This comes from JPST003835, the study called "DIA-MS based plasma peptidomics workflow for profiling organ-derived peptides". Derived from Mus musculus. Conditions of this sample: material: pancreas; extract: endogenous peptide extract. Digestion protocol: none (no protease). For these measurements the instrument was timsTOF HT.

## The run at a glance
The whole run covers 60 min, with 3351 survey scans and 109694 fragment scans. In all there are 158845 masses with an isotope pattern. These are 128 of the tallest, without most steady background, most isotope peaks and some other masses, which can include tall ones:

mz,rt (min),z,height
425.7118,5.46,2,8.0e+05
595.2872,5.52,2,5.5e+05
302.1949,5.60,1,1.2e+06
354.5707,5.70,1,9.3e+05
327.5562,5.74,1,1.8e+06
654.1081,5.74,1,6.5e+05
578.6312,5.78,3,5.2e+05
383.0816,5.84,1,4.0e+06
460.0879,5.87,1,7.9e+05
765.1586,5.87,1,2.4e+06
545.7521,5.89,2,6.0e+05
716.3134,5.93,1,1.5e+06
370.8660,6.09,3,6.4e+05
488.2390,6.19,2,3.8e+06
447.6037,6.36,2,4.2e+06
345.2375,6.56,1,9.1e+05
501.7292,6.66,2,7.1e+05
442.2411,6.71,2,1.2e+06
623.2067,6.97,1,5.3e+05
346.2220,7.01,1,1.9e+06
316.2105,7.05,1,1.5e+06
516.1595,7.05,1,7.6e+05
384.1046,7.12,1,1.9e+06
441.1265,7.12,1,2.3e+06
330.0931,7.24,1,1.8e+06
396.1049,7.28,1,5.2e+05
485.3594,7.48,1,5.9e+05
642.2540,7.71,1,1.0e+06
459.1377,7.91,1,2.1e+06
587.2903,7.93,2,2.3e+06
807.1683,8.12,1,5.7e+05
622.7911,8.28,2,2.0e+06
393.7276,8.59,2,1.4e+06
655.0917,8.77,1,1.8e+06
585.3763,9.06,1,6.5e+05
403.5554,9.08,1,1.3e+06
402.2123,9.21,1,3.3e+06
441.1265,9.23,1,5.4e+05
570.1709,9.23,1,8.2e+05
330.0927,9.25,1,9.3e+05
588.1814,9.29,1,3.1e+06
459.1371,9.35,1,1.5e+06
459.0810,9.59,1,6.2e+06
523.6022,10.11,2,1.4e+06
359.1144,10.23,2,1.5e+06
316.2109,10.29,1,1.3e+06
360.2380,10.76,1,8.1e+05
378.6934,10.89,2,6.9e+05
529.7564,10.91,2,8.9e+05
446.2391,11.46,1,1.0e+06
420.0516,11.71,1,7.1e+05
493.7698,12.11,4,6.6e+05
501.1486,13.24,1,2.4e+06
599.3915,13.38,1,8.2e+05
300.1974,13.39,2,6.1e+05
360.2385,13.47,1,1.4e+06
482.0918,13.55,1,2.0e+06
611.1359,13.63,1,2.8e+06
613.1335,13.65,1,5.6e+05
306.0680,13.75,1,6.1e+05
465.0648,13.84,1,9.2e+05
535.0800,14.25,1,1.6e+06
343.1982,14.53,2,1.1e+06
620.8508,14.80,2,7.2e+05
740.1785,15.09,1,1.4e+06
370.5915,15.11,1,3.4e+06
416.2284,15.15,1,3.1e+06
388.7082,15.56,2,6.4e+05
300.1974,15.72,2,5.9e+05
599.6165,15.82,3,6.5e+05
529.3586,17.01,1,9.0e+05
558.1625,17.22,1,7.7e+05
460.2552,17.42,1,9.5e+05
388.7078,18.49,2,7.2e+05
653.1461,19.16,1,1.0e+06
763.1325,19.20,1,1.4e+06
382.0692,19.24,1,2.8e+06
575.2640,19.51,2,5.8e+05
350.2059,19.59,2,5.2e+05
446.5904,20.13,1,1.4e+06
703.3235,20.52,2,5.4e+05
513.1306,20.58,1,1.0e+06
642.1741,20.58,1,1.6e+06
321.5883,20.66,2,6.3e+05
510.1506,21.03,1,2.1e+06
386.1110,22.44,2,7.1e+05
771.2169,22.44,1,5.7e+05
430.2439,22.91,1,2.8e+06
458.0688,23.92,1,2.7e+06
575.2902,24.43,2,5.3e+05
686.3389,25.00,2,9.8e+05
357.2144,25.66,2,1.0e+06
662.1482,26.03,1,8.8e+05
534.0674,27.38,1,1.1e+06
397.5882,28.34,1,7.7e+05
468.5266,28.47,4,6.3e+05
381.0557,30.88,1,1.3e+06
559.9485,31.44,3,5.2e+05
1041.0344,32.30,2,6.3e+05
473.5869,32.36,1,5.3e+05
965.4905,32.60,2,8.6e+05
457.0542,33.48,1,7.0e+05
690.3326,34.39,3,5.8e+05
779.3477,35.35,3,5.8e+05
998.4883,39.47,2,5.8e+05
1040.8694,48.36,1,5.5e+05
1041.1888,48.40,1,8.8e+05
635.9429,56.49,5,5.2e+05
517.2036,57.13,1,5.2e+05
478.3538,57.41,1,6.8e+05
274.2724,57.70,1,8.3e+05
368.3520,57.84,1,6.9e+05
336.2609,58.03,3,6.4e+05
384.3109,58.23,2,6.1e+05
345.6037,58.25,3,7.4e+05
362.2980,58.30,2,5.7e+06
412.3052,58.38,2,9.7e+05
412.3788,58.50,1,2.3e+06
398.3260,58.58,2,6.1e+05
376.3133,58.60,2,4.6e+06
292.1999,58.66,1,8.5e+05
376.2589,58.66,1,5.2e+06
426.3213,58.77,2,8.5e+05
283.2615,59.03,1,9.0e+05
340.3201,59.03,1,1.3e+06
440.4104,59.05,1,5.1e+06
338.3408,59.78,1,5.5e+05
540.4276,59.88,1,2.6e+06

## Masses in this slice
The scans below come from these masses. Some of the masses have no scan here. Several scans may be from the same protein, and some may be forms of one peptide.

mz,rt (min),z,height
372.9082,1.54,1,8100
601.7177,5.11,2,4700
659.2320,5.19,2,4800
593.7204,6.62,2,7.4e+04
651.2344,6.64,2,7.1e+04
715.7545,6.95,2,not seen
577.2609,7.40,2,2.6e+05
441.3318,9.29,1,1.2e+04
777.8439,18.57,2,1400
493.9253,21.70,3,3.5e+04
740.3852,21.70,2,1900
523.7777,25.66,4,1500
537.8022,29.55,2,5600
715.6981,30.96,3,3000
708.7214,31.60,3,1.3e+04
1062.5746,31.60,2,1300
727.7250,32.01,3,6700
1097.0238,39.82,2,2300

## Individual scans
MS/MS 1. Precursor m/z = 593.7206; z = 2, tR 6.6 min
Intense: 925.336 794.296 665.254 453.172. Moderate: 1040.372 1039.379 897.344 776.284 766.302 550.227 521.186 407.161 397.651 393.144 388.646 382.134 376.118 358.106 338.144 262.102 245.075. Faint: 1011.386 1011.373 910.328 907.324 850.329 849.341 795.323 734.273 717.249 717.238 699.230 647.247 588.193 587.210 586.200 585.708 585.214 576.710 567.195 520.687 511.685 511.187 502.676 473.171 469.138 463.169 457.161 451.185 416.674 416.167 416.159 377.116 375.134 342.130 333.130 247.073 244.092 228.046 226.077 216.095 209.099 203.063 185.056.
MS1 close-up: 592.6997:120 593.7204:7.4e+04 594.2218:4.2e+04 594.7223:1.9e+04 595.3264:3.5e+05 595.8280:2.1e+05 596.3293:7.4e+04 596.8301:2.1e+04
Candidate peptides:
1. AHEDPDEMNE - confident
Annotated peaks:
  209.099 b2
  244.092 y2-H2O
  245.075 y2-NH3
  262.102 y2
  333.130 b6++
  338.144 b3
  342.130 internal EDP
  375.134 y3-H2O
  376.118 y3-NH3
  382.134 internal HED
  388.646 b7-H2O++
  393.144 y3
  397.651 b7++
  453.172 b4
  463.169 b8++
  473.171 internal PDEM
  511.187 b9-H2O++
  511.685 b9-NH3++
  550.227 b5
  585.214 precursor-NH3++
  587.210 internal PDEMN
  647.247 b6-H2O
  665.254 b6
  717.238 y6-NH3
  734.273 y6
  766.302 a7
  776.284 b7-H2O
  794.296 b7
  897.344 a8
  907.324 b8-H2O
  925.336 b8
  1011.386 a9
  1039.379 b9

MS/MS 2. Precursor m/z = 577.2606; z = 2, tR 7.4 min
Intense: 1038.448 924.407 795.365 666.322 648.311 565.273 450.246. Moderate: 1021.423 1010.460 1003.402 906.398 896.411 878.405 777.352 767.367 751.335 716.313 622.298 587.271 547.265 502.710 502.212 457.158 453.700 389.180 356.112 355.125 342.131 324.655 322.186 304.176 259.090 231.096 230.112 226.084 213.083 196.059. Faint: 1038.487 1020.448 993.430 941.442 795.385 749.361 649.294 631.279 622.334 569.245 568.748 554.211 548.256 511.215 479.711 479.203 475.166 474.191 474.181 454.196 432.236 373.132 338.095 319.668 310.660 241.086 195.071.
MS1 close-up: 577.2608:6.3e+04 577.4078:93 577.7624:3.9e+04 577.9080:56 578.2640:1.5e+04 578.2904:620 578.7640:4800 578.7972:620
Candidate peptides:
1. HALQDTEENP - confident
Annotated peaks:
  230.112 y2
  231.096 internal TE
  304.176 b3-H2O
  322.186 b3
  324.655 b6-H2O++
  342.131 y3-NH3
  389.180 b7-H2O++
  432.236 b4-H2O
  450.246 b4
  453.700 b8-H2O++
  454.196 b8-NH3++
  474.181 internal QDTE
  475.166 internal DTEE
  511.215 b9-NH3++
  547.265 b5-H2O
  565.273 b5
  568.748 precursor-NH3++
  569.245 precursor-NH3++ M+1
  648.311 b6-H2O
  649.294 b6-NH3
  666.322 b6
  767.367 a7
  777.352 b7-H2O
  795.365 b7
  896.411 a8
  906.398 b8-H2O
  924.407 b8
  1010.460 a9
  1020.448 b9-H2O
  1021.423 b9-NH3
  1038.448 b9

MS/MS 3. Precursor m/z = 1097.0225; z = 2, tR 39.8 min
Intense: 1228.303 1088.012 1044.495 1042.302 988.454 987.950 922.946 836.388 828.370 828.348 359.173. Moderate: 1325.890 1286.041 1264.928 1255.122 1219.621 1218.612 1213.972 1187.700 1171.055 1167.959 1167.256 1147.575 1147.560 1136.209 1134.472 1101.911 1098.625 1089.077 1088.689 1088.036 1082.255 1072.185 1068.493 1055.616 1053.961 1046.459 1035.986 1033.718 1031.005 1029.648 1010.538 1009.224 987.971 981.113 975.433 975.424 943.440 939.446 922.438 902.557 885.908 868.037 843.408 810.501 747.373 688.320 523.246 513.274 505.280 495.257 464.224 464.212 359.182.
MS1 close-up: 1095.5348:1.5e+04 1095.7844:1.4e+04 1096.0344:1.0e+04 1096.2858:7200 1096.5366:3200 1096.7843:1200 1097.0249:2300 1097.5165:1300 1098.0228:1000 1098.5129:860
Candidate peptides:
1. QDLGVHDAPTIAFGGSYGGMLS - probable
Annotated peaks:
  359.173 internal GGML
  464.212 y5
  495.257 b5-H2O
  828.348 y9
  836.388 b8
  922.438 b19++
  975.424 y10
  987.950 b20++
  1035.986 b21-NH3++
  1044.495 b21++
  1046.459 y11
  1088.012 precursor-H2O++
  1147.575 b11
  1218.612 b12
  1219.621 b12 M+1

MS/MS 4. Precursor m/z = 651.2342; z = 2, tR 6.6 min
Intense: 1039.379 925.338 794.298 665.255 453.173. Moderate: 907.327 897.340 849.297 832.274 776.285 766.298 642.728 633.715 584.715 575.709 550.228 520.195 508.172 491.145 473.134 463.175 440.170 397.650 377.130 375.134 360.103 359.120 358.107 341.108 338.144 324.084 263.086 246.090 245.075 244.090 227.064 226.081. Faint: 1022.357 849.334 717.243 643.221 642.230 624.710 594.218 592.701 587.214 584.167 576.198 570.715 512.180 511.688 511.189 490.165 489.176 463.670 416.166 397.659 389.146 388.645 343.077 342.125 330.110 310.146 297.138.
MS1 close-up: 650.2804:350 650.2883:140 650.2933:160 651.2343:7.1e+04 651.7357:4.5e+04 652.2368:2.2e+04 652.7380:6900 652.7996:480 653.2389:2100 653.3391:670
Against scan 1, this peptide measures about 115.03 Da heavier. The peaks in common include scan 1's b4, b5, b6, b7, b7++, b8, b8++ and b9. Shifted by that mass: scan 1's y2 to 377.130 (y3 here), y3 to 508.172 (y4 here), y6 to 849.297 (y7 here).
Candidate peptides:
1. AHEDPDEMNED - confident
Annotated peaks:
  245.075 y2-H2O
  246.090 internal MN
  263.086 y2
  338.144 b3
  359.120 y3-H2O
  360.103 y3-NH3
  375.134 internal EMN
  377.130 y3
  388.645 b7-H2O++
  397.650 b7++
  453.173 b4
  463.175 b8++
  490.165 y4-H2O
  491.145 y4-NH3
  508.172 y4
  511.189 b9-H2O++
  511.688 b9-NH3++
  520.195 b9++
  550.228 b5
  575.709 b10-H2O++
  576.198 b10-NH3++
  584.715 b10++
  587.214 internal PDEMN
  642.230 precursor-H2O++
  642.728 precursor-NH3++
  665.255 b6
  766.298 a7
  776.285 b7-H2O
  794.298 b7
  832.274 y7-NH3
  849.297 y7
  897.340 a8
  907.327 b8-H2O
  925.338 b8
  1022.357 b9-NH3
  1039.379 b9

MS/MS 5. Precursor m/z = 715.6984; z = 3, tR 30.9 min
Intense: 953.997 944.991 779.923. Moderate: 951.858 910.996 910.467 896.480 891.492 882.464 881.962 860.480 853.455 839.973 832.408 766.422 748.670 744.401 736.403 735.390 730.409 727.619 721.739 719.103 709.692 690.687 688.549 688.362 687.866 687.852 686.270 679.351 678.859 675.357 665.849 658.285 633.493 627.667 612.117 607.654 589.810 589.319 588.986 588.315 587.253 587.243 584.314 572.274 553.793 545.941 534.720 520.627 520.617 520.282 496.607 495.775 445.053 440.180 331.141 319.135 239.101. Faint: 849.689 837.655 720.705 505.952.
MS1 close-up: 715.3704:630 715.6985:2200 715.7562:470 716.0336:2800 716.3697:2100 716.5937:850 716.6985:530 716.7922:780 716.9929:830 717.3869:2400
Candidate peptides:
1. ALRQDLGVHDAPTIAFGGSYG - probable
Annotated peaks:
  239.101 y2
  440.180 y5
  495.775 b9++
  584.314 b5
  587.243 y6
  658.285 y7
  678.859 b13-H2O++
  679.351 b13-NH3++
  687.866 b13++
  709.692 precursor-H2O+++
  735.390 b14-H2O++
  736.403 b7-H2O
  744.401 b14++
  779.923 b15++
  853.455 b16++
  881.962 b17++
  882.464 b17++ M+1
  910.467 b18++
  944.991 b19-H2O++
  953.997 b19++

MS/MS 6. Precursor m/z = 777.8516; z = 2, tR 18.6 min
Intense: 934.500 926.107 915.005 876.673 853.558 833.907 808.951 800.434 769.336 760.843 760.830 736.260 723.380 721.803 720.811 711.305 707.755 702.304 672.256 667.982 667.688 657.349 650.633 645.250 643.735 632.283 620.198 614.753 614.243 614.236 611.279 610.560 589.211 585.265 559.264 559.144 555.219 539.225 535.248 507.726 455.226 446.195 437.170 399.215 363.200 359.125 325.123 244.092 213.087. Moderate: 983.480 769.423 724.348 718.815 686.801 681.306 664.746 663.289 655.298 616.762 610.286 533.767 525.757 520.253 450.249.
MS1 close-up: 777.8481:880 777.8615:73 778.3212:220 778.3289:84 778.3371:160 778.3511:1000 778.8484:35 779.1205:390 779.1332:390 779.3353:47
Candidate peptides:
1. SWQHALQDTEENP - possible
Annotated peaks:
  213.087 y2-NH3
  539.225 b4
  632.283 y11-H2O++
  663.289 b11++
  711.305 b12-H2O++
  769.336 precursor-NH3++

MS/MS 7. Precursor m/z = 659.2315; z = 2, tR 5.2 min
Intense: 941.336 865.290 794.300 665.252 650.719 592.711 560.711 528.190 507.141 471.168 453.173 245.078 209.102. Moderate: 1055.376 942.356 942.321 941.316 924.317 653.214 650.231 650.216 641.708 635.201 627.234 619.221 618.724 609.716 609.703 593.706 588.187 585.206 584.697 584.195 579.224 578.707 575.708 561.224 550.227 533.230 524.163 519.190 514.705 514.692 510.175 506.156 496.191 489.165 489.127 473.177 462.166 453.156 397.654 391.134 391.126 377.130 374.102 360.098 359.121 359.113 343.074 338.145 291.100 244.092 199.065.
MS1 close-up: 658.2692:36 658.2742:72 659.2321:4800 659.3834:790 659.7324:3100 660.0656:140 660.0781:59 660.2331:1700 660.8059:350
Against scan 4, the neutral mass is about 15.99 Da heavier. Shared peaks include scan 4's b3, b4, b5, b6, b7, b7++ and y3. Shifted by that mass, divided by the ion's charge: that scan's b8 to 941.336, b8++ to 471.168, b9 to 1055.376, b9++ to 528.190, b10++ to 592.711.
Candidate peptides:
1. AHEDPDEM(ox)NED - confident
Annotated peaks:
  209.102 b2
  244.092 internal NE
  245.078 y2-H2O
  338.145 b3
  359.121 y3-H2O
  360.098 y3-NH3
  377.130 y3
  391.126 internal EM(ox)N
  397.654 b7++
  453.173 b4
  462.166 b8-H2O++
  471.168 b8++
  489.165 internal PDEM(ox)
  506.156 y4-H2O
  507.141 y4-NH3
  519.190 b9-H2O++
  524.163 y4
  528.190 b9++
  550.227 b5
  584.195 b10-NH3++
  584.697 b10-NH3++ M+1
  592.711 b10++
  627.234 precursor-CH4SO++
  635.201 y5-H2O
  650.231 precursor-H2O++
  650.719 precursor-NH3++
  653.214 y5
  665.252 b6
  794.300 b7
  865.290 y7
  941.336 b8
  1055.376 b9

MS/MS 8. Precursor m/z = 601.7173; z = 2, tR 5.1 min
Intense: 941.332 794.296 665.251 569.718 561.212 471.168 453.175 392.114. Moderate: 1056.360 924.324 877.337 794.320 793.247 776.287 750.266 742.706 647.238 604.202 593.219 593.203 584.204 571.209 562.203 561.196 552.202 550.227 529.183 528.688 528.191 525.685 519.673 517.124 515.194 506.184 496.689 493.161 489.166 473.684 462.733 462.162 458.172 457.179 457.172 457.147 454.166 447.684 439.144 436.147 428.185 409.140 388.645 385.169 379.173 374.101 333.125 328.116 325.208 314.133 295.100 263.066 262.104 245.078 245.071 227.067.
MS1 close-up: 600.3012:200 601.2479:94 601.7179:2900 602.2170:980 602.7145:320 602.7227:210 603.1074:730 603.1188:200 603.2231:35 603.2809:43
Compared with scan 1, the neutral mass is about 15.99 Da heavier. The peaks in common include scan 1's b4, b5, b6, b7 and y2. Shifted by that mass, divided by the ion's charge: scan 1's b8 to 941.332, b8++ to 471.168, y3 to 409.140, y6 to 750.266.
Candidate peptides:
1. AHEDPDEM(ox)NE - confident
Annotated peaks:
  245.078 y2-NH3
  262.104 y2
  328.116 internal DPD
  388.645 b7-H2O++
  392.114 y3-NH3
  409.140 y3
  453.175 b4
  462.162 b8-H2O++
  471.168 b8++
  489.166 internal PDEM(ox)
  519.673 b9-NH3++
  528.191 b9++
  550.227 b5
  569.718 precursor-CH4SO++
  593.203 precursor-NH3++
  647.238 b6-H2O
  665.251 b6
  750.266 y6
  776.287 b7-H2O
  794.296 b7
  877.337 b8-CH4SO
  941.332 b8

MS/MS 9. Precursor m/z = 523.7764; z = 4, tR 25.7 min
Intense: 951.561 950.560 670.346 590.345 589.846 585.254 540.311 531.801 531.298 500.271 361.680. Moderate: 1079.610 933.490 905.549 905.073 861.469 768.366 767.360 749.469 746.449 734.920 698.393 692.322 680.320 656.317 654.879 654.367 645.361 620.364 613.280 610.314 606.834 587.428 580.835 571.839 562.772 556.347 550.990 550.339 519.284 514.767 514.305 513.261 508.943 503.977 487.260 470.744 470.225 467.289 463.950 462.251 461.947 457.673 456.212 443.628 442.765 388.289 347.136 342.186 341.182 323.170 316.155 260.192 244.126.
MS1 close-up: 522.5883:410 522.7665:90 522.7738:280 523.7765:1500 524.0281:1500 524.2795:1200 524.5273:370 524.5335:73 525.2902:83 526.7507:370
Candidate peptides:
1. (ac)-SDKPDLSEVETFDKAKLK - confident
Annotated peaks:
  260.192 y2
  341.182 internal DKP
  388.289 y3
  456.212 internal DKPD
  470.225 b4
  531.298 y9-H2O++
  531.801 y9-NH3++
  540.311 y9++
  580.835 y10-H2O++
  585.254 b5
  587.428 y5
  589.846 y10++
  613.280 b11-H2O++
  645.361 y11-H2O++
  654.367 y11++
  680.320 b6-H2O
  767.360 b7-H2O
  950.560 y8
  951.561 y8 M+1
  1079.610 y9

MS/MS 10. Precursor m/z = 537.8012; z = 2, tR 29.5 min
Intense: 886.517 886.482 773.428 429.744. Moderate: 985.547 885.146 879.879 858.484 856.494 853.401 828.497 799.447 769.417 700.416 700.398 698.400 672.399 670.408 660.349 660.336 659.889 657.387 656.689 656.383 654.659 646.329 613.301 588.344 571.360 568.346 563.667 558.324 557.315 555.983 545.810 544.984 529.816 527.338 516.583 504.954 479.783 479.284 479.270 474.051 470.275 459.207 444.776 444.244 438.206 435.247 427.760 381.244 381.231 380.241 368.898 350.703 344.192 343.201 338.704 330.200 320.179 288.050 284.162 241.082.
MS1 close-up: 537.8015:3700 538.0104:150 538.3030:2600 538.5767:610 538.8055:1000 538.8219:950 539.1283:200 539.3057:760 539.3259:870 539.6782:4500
Candidate peptides:
1. STLIREWVA - confident
Annotated peaks:
  284.162 b3-H2O
  350.703 b6++
  435.247 y7-NH3++
  571.360 b5
  660.349 y5
  700.398 b6
  773.428 y6
  858.484 a7
  886.482 b7
  886.517 y7
  985.547 b8

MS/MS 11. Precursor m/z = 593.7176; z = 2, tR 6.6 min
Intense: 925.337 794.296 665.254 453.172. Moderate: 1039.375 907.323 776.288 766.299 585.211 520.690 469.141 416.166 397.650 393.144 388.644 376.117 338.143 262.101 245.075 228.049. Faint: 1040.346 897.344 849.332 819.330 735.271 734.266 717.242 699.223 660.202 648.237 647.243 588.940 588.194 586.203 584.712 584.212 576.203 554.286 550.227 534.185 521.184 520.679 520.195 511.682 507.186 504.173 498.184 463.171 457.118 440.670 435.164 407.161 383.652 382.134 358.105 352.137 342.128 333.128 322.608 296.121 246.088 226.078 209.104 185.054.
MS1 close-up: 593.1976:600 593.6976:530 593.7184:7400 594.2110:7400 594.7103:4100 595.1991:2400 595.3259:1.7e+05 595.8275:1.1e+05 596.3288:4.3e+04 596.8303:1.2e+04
Same precursor as scan 1 and at about the same time. Recurring here: scan 1's b7, b7++, b8, b8++, b9, y2, y3 and y6.
Candidate peptides:
1. AHEDPDEMNE - confident
Annotated peaks:
  209.104 b2
  245.075 y2-NH3
  246.088 internal MN
  262.101 y2
  333.128 b6++
  338.143 b3
  342.128 internal EDP
  376.117 y3-NH3
  382.134 internal HED
  388.644 b7-H2O++
  393.144 y3
  397.650 b7++
  435.164 b4-H2O
  453.172 b4
  463.171 b8++
  504.173 y4-H2O
  511.682 b9-NH3++
  520.195 b9++
  550.227 b5
  584.712 precursor-H2O++
  585.211 precursor-NH3++
  647.243 b6-H2O
  665.254 b6
  717.242 y6-NH3
  734.266 y6
  766.299 a7
  776.288 b7-H2O
  794.296 b7
  897.344 a8
  907.323 b8-H2O
  925.337 b8
  1039.375 b9

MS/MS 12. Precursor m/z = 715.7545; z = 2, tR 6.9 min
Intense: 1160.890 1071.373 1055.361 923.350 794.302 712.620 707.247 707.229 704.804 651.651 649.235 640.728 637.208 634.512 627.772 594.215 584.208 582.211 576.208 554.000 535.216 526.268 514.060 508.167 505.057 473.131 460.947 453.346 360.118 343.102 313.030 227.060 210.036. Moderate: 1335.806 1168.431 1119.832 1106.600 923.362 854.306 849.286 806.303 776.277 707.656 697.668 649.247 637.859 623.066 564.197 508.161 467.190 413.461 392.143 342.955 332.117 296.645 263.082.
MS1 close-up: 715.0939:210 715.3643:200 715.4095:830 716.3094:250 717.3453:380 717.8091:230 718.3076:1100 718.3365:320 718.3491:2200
Against scan 4, the neutral mass is about 129.04 Da heavier. The peaks in common include scan 4's y4 and y7. Shifted by that mass: scan 4's b3 to 467.190 (b4 here), b4 to 582.211 (b5 here), b6 to 794.302 (b7 here), b7 to 923.350 (b8 here), b9 to 1168.431 (b10 here).
Candidate peptides:
1. EAHEDPDEMNED - confident
Annotated peaks:
  467.190 b4
  508.167 y4
  564.197 b5-H2O
  576.208 b10-NH3++
  582.211 b5
  637.208 y5
  640.728 b11-NH3++
  649.235 b11++
  707.247 precursor-NH3++
  776.277 b7-H2O
  794.302 b7
  849.286 y7
  923.350 b8
  1168.431 b10

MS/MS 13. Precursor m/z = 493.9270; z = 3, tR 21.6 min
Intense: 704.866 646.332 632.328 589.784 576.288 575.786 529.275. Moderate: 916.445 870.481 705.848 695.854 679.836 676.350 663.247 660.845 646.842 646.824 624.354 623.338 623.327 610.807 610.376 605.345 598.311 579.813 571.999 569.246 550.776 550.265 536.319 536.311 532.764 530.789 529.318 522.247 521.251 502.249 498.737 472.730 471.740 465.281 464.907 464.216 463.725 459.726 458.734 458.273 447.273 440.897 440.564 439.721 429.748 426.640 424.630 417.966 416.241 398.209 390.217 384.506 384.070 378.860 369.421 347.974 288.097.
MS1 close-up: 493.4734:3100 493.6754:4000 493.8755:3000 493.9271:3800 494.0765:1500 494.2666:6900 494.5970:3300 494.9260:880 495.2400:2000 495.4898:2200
Candidate peptides:
1. AYMRMKYPHLVA - confident
Annotated peaks:
  447.273 internal PHLV
  463.725 b7-H2O++
  464.216 b7-NH3++
  472.730 b7++
  521.251 b8++
  522.247 b4
  536.319 y5
  589.784 b9++
  623.338 y10++
  646.332 b10++
  695.854 b11++
  704.866 y11++

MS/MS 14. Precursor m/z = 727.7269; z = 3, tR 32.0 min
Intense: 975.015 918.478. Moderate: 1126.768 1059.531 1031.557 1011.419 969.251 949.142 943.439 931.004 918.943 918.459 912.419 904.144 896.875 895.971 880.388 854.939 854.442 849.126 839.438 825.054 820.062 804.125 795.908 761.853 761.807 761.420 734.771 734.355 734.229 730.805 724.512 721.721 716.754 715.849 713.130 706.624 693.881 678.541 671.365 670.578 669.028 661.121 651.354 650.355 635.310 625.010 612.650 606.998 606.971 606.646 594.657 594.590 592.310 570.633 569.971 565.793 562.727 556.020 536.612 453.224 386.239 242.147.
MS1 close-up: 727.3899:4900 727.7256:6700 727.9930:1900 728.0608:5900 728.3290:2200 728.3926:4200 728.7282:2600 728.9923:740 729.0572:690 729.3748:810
Candidate peptides:
1. GKSLPFGVQSTQRGYTQLLT - probable
Annotated peaks:
  242.147 b5++
  386.239 b4
  693.881 b13++
  721.721 precursor-H2O+++
  854.442 b16++
  854.939 b16++ M+1
  918.478 b17++
  975.015 b18++
  1031.557 b19++

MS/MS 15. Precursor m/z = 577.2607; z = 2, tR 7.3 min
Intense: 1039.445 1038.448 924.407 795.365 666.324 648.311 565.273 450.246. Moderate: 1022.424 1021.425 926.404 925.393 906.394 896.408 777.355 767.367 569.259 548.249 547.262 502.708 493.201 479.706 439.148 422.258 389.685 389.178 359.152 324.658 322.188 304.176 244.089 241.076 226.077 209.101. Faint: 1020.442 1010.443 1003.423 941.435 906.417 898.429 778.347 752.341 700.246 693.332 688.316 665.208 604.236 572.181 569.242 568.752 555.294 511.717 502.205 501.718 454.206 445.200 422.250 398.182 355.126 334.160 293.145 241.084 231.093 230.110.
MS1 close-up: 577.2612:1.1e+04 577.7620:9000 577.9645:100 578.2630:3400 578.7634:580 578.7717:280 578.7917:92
The same precursor as scan 2 and at about the same time. Shared peaks include scan 2's b3, b4, b5, b6, b7, b8, b9 and y2.
Candidate peptides:
1. HALQDTEENP - confident
Annotated peaks:
  209.101 b2
  230.110 y2
  304.176 b3-H2O
  322.188 b3
  324.658 b6-H2O++
  359.152 y3
  389.178 b7-H2O++
  398.182 b7++
  422.250 a4
  450.246 b4
  547.262 b5-H2O
  548.249 b5-NH3
  565.273 b5
  568.752 precursor-NH3++
  569.259 precursor-NH3++ M+1
  648.311 b6-H2O
  666.324 b6
  767.367 a7
  777.355 b7-H2O
  778.347 b7-NH3
  795.365 b7
  896.408 a8
  906.394 b8-H2O
  924.407 b8
  1020.442 b9-H2O
  1021.425 b9-NH3
  1022.424 b9-NH3 M+1
  1038.448 b9
  1039.445 b9 M+1

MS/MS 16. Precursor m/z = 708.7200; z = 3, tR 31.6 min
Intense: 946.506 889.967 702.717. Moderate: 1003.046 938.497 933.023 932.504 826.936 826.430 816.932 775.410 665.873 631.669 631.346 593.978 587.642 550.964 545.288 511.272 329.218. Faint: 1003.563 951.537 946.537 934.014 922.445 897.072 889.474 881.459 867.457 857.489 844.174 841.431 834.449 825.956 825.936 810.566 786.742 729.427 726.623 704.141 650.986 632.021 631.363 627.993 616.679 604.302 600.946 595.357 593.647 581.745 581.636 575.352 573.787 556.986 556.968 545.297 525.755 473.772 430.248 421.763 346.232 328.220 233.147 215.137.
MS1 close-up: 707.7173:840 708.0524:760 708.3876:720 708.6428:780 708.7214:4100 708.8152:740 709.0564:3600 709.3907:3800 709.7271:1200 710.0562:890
Relative to scan 14, this peptide measures about 57.02 Da lighter. Moved by the same mass, divided by the ion's charge: that scan's b4 to 329.218 (b3 here), b16++ to 825.936 (b15++ here), b17++ to 889.967 (b16++ here), b18++ to 946.506 (b17++ here), b19++ to 1003.046 (b18++ here).
Candidate peptides:
1. KSLPFGVQSTQRGYTQLLT - confident
Annotated peaks:
  215.137 y2-H2O
  233.147 y2
  328.220 y3-H2O
  329.218 b3
  346.232 y3
  702.717 precursor-H2O+++
  729.427 b7
  775.410 b14++
  816.932 b15-H2O++
  825.936 b15++
  841.431 y15-NH3++
  857.489 b8
  881.459 b16-NH3++
  889.474 y16-H2O++
  889.967 b16++
  946.506 b17++
  951.537 y8
  1003.046 b18++

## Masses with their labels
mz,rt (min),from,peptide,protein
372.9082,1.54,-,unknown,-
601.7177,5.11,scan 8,AHEDPDEM(ox)NE,Gcg
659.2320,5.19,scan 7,AHEDPDEM(ox)NED,Gcg
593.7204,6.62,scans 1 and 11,AHEDPDEMNE,Gcg
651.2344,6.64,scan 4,AHEDPDEMNED,Gcg
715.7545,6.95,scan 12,EAHEDPDEMNED,Gcg
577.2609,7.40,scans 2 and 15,HALQDTEENP,Gcg
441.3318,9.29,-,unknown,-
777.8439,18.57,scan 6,SWQHALQDTEENP (uncertain),"Gcg, if the peptide is right"
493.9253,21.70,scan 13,AYMRMKYPHLVA,Dpp7
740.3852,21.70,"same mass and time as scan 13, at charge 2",AYMRMKYPHLVA,Dpp7
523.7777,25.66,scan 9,(ac)-SDKPDLSEVETFDKAKLK,Tmsb15l
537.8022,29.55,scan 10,STLIREWVA,Dpp7
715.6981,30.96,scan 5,ALRQDLGVHDAPTIAFGGSYG,Dpp7
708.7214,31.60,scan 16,KSLPFGVQSTQRGYTQLLT,Dpp7
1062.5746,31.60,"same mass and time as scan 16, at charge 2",KSLPFGVQSTQRGYTQLLT,Dpp7
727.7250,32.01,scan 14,GKSLPFGVQSTQRGYTQLLT,Dpp7
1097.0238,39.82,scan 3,QDLGVHDAPTIAFGGSYGGMLS,Dpp7

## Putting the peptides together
- Scans 1, 2, 4, 7, 8, 11, 12 and 15: 4 peptides of Pro-glucagon (Gcg, P55095). These scans cover residues 21-30 and 39-50 of its 180 residues. Scan 6 may belong here too.
- Scans 3, 5, 10, 13, 14 and 16: 6 peptides of Dipeptidyl peptidase 2 (Dpp7, Q9ET22). These scans cover residues 121-140, 154-190 and 476-484 of its 506 residues.